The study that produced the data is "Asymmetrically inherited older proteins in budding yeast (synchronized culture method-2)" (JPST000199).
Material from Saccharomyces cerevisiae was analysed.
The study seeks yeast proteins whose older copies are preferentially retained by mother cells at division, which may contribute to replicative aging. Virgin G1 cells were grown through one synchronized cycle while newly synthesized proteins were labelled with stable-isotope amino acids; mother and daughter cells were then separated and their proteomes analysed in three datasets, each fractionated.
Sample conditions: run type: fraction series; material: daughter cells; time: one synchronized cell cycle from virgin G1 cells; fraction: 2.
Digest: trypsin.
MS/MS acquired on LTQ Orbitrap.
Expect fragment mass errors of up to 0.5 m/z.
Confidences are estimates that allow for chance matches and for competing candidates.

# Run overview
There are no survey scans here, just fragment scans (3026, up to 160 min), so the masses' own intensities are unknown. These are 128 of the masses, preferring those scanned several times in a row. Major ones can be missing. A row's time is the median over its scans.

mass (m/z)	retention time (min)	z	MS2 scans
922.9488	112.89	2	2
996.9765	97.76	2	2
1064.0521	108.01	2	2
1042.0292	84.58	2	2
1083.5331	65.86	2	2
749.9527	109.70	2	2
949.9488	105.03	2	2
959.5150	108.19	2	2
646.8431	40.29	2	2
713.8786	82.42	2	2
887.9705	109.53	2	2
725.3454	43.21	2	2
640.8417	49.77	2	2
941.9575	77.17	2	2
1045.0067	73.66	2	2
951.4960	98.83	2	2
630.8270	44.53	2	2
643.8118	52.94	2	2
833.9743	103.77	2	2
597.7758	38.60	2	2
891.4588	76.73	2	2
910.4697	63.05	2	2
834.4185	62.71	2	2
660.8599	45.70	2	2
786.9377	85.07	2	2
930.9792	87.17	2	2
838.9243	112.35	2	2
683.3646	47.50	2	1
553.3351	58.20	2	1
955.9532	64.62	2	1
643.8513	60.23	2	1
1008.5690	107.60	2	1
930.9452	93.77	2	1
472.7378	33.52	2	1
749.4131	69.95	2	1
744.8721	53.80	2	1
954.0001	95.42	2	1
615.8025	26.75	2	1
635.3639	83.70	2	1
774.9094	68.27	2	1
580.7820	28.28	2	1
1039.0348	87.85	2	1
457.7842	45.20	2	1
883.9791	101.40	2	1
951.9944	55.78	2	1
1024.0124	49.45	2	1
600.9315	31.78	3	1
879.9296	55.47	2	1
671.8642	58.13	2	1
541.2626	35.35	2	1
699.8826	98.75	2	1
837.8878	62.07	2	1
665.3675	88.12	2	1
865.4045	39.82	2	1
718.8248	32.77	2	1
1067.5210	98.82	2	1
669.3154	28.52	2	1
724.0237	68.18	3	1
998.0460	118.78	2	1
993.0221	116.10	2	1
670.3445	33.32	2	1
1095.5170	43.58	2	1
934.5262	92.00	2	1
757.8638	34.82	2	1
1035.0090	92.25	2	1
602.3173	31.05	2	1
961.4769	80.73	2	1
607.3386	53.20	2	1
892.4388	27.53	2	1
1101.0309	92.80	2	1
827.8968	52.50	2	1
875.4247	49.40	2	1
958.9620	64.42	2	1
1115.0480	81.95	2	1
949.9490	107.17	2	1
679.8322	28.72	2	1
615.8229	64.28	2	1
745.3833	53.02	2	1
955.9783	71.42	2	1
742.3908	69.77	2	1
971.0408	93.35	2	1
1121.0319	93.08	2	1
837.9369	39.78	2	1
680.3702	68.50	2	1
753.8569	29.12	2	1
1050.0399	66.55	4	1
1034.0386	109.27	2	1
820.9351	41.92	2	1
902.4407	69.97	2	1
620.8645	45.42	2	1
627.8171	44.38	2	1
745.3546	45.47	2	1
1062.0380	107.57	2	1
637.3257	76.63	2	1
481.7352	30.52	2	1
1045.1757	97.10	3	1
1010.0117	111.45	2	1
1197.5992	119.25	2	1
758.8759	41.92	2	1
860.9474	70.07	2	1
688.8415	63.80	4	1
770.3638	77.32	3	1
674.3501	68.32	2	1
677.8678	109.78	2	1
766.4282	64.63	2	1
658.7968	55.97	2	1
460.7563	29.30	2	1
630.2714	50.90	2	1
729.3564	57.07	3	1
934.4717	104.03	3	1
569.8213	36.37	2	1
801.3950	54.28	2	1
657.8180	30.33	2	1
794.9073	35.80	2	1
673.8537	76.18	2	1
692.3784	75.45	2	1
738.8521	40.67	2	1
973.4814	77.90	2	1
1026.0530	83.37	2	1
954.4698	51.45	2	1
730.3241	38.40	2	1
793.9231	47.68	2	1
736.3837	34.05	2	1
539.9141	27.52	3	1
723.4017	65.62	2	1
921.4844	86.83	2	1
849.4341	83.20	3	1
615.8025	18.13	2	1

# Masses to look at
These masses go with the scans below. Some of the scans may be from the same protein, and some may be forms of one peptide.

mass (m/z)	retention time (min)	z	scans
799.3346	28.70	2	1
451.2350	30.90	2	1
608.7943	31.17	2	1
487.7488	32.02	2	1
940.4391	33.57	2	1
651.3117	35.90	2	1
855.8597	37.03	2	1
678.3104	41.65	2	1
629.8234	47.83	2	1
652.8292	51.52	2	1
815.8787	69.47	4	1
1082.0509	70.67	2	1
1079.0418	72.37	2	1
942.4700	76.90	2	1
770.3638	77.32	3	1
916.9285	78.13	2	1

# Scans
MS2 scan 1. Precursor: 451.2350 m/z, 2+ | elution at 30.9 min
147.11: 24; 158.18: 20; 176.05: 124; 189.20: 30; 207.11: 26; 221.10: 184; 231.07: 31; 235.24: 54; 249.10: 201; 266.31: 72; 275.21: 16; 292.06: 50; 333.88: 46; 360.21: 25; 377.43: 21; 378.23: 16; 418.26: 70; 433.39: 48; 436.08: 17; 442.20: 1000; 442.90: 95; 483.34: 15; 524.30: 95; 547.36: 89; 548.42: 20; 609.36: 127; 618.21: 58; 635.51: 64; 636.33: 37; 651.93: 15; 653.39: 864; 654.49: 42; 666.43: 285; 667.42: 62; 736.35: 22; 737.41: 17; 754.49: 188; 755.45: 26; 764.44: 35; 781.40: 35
ID: FTEEELK[+6.0201] 50% or FTEEEIK[+6.0201] 50%
These differ only by I and L, which have the same mass.
Peaks accounted for (best match): 266.31 is y2, 524.30 is y4, 653.39 is y5, 754.49 is y6, 249.10 is b2, 635.51 is y5-18, 736.35 is y6-18, 360.21 is b3-18, 618.21 is b5-18, 221.10 is a2, 442.20 is parent-18(2+), 654.49 is y5 isotope, 755.45 is y6 isotope

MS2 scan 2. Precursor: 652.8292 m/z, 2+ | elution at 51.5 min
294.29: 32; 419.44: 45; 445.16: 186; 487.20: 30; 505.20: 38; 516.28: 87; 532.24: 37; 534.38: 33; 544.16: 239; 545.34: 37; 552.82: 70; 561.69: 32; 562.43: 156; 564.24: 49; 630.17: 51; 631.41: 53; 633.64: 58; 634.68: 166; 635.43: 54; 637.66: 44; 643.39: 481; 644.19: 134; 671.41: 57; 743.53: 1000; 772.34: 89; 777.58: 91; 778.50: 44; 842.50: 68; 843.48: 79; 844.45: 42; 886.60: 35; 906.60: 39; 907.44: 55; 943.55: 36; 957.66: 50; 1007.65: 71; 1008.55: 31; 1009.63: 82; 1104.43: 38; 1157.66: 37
ID: EAFDVPNIGTNK 99%
Peaks accounted for: 419.44 is y4, 532.24 is y5, 743.53 is y7, 842.50 is y8, 957.66 is y9, 562.43 is b5, 886.60 is b8, 943.55 is b9, 1157.66 is y11-18, 445.16 is b4-18, 534.38 is a5, 631.41 is a6, 544.16 is y10-18(2+) or b5-18, 643.39 is parent-18(2+)

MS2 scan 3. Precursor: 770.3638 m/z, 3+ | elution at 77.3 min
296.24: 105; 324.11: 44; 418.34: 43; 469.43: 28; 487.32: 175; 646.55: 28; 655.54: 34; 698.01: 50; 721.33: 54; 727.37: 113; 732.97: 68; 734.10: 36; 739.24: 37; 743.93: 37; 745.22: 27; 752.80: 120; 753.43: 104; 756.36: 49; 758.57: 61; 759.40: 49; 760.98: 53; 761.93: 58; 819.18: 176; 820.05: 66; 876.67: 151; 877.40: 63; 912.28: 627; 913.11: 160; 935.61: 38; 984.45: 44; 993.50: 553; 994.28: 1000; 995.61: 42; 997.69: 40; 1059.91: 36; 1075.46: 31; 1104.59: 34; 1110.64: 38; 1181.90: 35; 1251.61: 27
ID: C[+57.0215]YYADTAAVIFVVDSTDKDR 99%
Peaks accounted for: 418.34 is y3, 721.33 is y6, 935.61 is y8, 732.97 is y13(2+), 819.18 is y15(2+), 876.67 is y16(2+), 912.28 is y17(2+), 993.50 is y18(2+), 324.11 is b2, 487.32 is b3, 756.36 is b6-18, 296.24 is a2

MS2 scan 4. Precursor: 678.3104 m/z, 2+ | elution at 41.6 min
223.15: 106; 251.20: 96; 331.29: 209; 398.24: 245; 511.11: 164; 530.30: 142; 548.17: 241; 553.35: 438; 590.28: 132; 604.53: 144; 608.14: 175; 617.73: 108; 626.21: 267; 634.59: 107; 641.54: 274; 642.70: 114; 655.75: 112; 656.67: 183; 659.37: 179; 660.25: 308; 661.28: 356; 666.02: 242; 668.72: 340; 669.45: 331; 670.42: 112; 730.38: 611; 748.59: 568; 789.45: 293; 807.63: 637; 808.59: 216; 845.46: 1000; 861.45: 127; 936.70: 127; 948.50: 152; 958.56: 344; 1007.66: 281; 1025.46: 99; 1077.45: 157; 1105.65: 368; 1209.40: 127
ID: YDESISGSWPSK 99%
Peaks accounted for: 661.28 is y6, 748.59 is y7, 861.45 is y8, 948.50 is y9, 1077.45 is y10, 608.14 is b5, 1025.46 is b9, 1209.40 is b11, 590.28 is b5-18, 251.20 is a2, 331.29 is y3 or y6(2+), 669.45 is parent-18(2+)

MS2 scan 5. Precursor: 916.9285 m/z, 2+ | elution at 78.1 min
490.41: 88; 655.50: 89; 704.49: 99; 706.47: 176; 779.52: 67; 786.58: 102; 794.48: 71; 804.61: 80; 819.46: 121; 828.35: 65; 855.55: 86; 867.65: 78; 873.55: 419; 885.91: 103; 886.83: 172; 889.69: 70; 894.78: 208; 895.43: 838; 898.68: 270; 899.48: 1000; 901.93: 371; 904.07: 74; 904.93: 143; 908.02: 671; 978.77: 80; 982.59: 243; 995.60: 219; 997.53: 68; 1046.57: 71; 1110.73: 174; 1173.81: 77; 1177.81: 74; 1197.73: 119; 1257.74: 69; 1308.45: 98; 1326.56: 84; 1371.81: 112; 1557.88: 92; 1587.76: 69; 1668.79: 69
ID: QFWNFQYDTIEVDK 99%
Peaks accounted for: 490.41 is y4, 704.49 is y6, 819.46 is y7, 982.59 is y8, 1110.73 is y9, 1257.74 is y10, 1371.81 is y11, 1557.88 is y12, 779.52 is y12(2+), 706.47 is b5-17, 997.53 is b7-17, 1668.79 is b13-18, 908.02 is parent-18(2+)

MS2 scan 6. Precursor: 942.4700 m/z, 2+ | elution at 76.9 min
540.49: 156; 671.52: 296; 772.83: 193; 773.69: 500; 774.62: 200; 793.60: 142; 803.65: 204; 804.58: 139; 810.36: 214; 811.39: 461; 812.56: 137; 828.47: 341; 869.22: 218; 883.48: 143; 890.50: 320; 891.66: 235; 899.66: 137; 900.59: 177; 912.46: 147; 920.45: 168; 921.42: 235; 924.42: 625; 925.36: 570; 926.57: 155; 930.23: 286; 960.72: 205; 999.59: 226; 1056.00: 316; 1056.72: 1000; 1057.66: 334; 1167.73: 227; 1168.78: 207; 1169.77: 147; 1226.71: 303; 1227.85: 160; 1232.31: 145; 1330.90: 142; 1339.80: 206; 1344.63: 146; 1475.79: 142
ID: IANETEGIGSQIMMDLR[+6.0201] 99%
Peaks accounted for: 540.49 is y4, 671.52 is y5, 912.46 is y7, 999.59 is y8, 1056.72 is y9, 1226.71 is y11, 793.60 is y14(2+), 828.47 is b8, 1344.63 is b13, 1475.79 is b14, 1057.66 is y9 isotope, 1227.85 is y11 isotope

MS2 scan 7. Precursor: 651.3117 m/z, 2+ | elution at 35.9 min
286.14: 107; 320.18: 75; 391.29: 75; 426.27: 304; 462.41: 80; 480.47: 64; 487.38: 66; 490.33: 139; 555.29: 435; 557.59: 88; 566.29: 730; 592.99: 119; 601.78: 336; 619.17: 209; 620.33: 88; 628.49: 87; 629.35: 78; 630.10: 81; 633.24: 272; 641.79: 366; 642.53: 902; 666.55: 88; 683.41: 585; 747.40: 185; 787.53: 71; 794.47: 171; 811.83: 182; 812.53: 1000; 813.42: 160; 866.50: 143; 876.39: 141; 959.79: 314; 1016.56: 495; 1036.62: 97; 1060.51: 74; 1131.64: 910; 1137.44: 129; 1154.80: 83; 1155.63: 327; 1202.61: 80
ID: VADGFEQEC[+57.0215]LK[+6.0201] 99%
Peaks accounted for: 426.27 is y3, 555.29 is y4, 683.41 is y5, 812.53 is y6, 959.79 is y7, 480.47 is y7(2+), 1016.56 is y8, 1131.64 is y9, 566.29 is y9(2+), 1202.61 is y10, 601.78 is y10(2+), 286.14 is b3, 490.33 is b5, 619.17 is b6, 747.40 is b7, 876.39 is b8, 1036.62 is b9, 794.47 is y6-18, 557.59 is y9-18(2+), 592.99 is y10-18(2+), 642.53 is parent-18(2+), 620.33 is b6 isotope, 813.42 is y6 isotope

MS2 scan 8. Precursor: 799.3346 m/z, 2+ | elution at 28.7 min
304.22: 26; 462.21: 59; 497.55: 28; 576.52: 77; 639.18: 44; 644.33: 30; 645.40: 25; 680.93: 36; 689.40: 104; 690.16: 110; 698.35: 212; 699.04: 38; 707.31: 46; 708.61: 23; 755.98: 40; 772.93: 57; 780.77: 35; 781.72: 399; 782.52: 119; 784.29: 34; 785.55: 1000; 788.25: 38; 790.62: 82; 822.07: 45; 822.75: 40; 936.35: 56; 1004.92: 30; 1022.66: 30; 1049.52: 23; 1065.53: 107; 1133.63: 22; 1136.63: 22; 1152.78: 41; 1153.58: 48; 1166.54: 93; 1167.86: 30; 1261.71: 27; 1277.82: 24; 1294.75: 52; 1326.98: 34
ID: AMTQTENDMNSAER 99%
Peaks accounted for: 462.21 is y4, 576.52 is y5, 707.31 is y6, 936.35 is y8, 1065.53 is y9, 1166.54 is y10, 698.35 is y12(2+), 1022.66 is b9, 1136.63 is b10, 644.33 is b6-18, 689.40 is y6-18 or y12-18(2+), 790.62 is parent-18(2+)

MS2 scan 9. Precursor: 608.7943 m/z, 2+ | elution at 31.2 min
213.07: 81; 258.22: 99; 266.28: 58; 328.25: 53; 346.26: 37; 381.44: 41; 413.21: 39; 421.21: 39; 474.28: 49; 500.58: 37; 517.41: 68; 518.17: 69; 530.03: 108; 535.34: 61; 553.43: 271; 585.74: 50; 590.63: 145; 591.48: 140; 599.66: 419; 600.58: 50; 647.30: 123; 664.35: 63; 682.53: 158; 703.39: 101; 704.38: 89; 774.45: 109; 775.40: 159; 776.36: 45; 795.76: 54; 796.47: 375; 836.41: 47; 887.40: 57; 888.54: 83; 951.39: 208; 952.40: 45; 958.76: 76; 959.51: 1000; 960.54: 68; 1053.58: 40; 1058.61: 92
ID: TGVYNEGDDLK[+6.0201] 99%
Peaks accounted for: 266.28 is y2, 381.44 is y3, 553.43 is y5, 682.53 is y6, 796.47 is y7, 959.51 is y8, 1058.61 is y9, 530.03 is y9(2+), 258.22 is b3, 421.21 is b4, 836.41 is b8, 951.39 is b9, 517.41 is b5-18, 647.30 is b6-17, 703.39 is b7-18, 599.66 is parent-18(2+), 952.40 is b9 isotope, 960.54 is y8 isotope

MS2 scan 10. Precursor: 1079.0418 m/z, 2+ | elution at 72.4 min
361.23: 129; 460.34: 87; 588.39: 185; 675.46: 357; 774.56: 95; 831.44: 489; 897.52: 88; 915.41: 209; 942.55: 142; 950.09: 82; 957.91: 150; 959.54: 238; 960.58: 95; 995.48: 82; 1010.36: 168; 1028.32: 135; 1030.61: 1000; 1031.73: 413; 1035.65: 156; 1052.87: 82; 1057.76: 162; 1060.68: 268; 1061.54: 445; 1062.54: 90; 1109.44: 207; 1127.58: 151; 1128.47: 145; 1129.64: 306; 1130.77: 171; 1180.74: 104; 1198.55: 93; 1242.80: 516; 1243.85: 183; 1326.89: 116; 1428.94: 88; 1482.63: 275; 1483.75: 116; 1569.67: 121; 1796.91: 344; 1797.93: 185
ID: YFSESDSVLVAQGVSGAVVDK 99%
Peaks accounted for: 361.23 is y3, 460.34 is y4, 588.39 is y6, 675.46 is y7, 774.56 is y8, 831.44 is y9, 959.54 is y10, 1030.61 is y11, 1129.64 is y12, 1242.80 is y13, 1428.94 is y15, 915.41 is b8, 1127.58 is b10, 1198.55 is b11, 1482.63 is b14, 1569.67 is b15, 1796.91 is b18, 942.55 is y10-17, 897.52 is b8-18, 1010.36 is b9-18, 960.58 is y10 isotope, 1031.73 is y11 isotope, 1130.77 is y12 isotope, 1243.85 is y13 isotope, 1483.75 is b14 isotope, 1797.93 is b18 isotope

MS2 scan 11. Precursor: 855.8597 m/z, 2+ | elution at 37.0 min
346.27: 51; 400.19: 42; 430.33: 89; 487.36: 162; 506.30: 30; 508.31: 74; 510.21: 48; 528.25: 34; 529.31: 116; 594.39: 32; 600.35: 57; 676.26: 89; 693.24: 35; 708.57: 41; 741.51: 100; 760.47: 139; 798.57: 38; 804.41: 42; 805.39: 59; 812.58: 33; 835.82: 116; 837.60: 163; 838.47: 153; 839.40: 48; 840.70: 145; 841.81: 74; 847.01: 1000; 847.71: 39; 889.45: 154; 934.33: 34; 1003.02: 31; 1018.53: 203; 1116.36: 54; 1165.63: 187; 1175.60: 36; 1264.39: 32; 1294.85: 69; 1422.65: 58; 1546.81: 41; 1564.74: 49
ID: QC[+57.0215]QEFEEC[+57.0215]IGGPEK 99%
Peaks accounted for: 430.33 is y4, 487.36 is y5, 600.35 is y6, 760.47 is y7, 889.45 is y8, 1018.53 is y9, 1165.63 is y10, 1422.65 is y12, 693.24 is b5, 400.19 is b3-17, 528.25 is b4-18, 529.31 is b4-17, 676.26 is b5-17, 804.41 is b6-18, 805.39 is b6-17, 934.33 is b7-17, 1546.81 is b13-18, 847.01 is parent-18(2+)

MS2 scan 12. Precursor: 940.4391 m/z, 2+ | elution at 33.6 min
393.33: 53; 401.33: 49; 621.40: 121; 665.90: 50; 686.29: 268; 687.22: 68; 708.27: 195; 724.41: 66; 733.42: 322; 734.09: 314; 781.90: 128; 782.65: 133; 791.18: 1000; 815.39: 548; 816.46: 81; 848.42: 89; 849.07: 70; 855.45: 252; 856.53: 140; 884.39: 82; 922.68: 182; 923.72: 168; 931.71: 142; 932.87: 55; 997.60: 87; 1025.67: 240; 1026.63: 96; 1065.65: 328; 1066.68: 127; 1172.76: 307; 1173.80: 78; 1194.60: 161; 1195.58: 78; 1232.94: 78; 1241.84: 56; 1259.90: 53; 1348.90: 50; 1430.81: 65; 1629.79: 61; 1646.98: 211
ID: IADDRDEPIFSGNSESK 99%
Peaks accounted for: 621.40 is y6, 708.27 is y7, 855.45 is y8, 1065.65 is y10, 1194.60 is y11, 733.42 is y13(2+), 791.18 is y14(2+), 848.42 is y15(2+), 686.29 is b6, 815.39 is b7, 1025.67 is b9, 1172.76 is b10, 1259.90 is b11, 1430.81 is b13, 1646.98 is b15, 724.41 is y13-18(2+), 781.90 is y14-18(2+), 1241.84 is b11-18, 1629.79 is b15-17, 997.60 is a9, 884.39 is y16(2+) or a8, 931.71 is parent-18(2+), 687.22 is b6 isotope, 816.46 is b7 isotope, 856.53 is y8 isotope, 1026.63 is b9 isotope, 1066.68 is y10 isotope, 1173.80 is b10 isotope, 1195.58 is y11 isotope

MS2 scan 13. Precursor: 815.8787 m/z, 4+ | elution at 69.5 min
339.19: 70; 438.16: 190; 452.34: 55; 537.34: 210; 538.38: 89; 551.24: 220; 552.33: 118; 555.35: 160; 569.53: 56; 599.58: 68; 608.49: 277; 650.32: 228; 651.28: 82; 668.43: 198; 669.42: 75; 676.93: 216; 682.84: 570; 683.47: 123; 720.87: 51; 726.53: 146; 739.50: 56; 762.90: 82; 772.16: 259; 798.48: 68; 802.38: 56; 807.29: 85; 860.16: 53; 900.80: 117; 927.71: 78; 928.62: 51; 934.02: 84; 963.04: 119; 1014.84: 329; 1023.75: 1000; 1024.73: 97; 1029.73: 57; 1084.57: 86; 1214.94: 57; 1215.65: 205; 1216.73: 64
ID: DELFNYYLMGNQDDASVVQMGLSNGNSFK[+4.0251] 45%
Peaks accounted for: 927.71 is y9, 772.16 is y15(2+), 802.38 is b13(2+), 860.16 is b14(2+), 739.50 is y7-18, 762.90 is y15-18(2+), 928.62 is y9 isotope

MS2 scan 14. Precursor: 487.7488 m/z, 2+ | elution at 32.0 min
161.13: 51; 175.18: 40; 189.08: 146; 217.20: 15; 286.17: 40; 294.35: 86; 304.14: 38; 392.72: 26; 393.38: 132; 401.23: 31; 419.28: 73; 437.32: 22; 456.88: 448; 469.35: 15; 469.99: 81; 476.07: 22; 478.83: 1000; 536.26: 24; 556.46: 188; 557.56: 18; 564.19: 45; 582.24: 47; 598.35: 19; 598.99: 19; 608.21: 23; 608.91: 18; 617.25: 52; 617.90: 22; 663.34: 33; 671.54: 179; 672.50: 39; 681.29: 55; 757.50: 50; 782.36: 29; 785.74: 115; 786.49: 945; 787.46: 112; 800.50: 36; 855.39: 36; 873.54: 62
ID: TSDDYVLR[+6.0201] 99%
Peaks accounted for: 294.35 is y2, 393.38 is y3, 556.46 is y4, 671.54 is y5, 786.49 is y6, 873.54 is y7, 437.32 is y7(2+), 189.08 is b2, 304.14 is b3, 419.28 is b4, 582.24 is b5, 681.29 is b6, 855.39 is y7-18, 286.17 is b3-18, 401.23 is b4-18, 564.19 is b5-18, 663.34 is b6-18, 161.13 is a2, 478.83 is parent-18(2+), 557.56 is y4 isotope, 672.50 is y5 isotope, 787.46 is y6 isotope

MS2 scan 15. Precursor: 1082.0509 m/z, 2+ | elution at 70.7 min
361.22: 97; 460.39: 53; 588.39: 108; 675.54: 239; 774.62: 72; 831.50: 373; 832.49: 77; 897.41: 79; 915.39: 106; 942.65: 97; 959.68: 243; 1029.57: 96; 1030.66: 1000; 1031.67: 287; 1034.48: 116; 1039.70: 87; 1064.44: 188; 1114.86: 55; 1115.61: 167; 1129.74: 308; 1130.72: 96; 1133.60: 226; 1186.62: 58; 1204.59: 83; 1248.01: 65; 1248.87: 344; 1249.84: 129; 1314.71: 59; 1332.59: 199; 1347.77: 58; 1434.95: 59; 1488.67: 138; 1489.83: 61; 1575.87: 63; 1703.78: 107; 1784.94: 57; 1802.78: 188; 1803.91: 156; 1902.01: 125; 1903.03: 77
Relative to scan 10, the neutral mass is about 6.02 Da heavier. Shared peaks include scan 10's b8. Shifted by that mass: that scan's y13 to 1248.87, y15 to 1434.95.
ID: YFSESDSVLVAQGVSGAVVDK[+6.0201] 60%
Peaks accounted for: 1248.87 is y13, 1347.77 is y14, 1434.95 is y15, 915.39 is b8, 897.41 is b8-18, 1249.84 is y13 isotope

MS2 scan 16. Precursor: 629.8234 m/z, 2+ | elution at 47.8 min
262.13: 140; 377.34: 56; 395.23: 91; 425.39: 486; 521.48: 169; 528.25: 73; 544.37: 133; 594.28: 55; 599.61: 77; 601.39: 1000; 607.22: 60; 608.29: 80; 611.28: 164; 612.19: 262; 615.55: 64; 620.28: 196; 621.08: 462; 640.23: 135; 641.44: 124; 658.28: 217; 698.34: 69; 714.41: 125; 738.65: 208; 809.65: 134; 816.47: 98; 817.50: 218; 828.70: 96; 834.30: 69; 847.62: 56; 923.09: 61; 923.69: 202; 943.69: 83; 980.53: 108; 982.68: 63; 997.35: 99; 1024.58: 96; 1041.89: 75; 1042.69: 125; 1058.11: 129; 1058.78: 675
ID: SIDDNIGLYSR[+6.0201] 99%
Peaks accounted for: 544.37 is y4, 601.39 is y5, 714.41 is y6, 943.69 is y8, 1058.78 is y9, 658.28 is b6, 528.25 is b5-17, 640.23 is b6-18, 698.34 is b7-17, 828.70 is y7 or b8, 621.08 is parent-18(2+)

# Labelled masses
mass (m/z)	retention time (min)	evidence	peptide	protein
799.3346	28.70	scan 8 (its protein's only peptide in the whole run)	AMTQTENDMNSAER	YOR1 (rests on one peptide)
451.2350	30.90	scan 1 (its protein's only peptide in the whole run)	FTEEELK[+6.0201] (I or L uncertain)	YPL225W (or a close relative) (rests on one peptide)
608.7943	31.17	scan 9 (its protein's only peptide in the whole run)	TGVYNEGDDLK[+6.0201]	YKR070W (rests on one peptide)
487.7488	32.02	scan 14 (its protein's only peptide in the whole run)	TSDDYVLR[+6.0201]	RPS1B (or a close relative) (rests on one peptide)
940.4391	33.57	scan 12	IADDRDEPIFSGNSESK	MCX1
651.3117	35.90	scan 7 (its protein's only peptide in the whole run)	VADGFEQEC[+57.0215]LK[+6.0201]	SNX4 (rests on one peptide)
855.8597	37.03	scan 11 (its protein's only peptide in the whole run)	QC[+57.0215]QEFEEC[+57.0215]IGGPEK	XKS1 (rests on one peptide)
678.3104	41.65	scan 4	YDESISGSWPSK	LAA1
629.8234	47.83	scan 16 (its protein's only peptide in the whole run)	SIDDNIGLYSR[+6.0201]	STT4 (rests on one peptide)
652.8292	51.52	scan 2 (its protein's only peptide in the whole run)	EAFDVPNIGTNK	MKS1 (rests on one peptide)
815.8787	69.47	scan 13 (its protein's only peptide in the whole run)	DELFNYYLMGNQDDASVVQMGLSNGNSFK[+4.0251] (only a guess)	GYP5, if the peptide is right (rests on one peptide)
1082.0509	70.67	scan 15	YFSESDSVLVAQGVSGAVVDK[+6.0201] (uncertain)	IMD3 (or a close relative), if the peptide is right
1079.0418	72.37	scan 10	YFSESDSVLVAQGVSGAVVDK	IMD3 (or a close relative)
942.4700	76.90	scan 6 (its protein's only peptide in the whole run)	IANETEGIGSQIMMDLR[+6.0201]	VTI1 (rests on one peptide)
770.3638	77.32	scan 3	C[+57.0215]YYADTAAVIFVVDSTDKDR	ARL1
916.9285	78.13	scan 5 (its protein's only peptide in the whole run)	QFWNFQYDTIEVDK	YKL100C (rests on one peptide)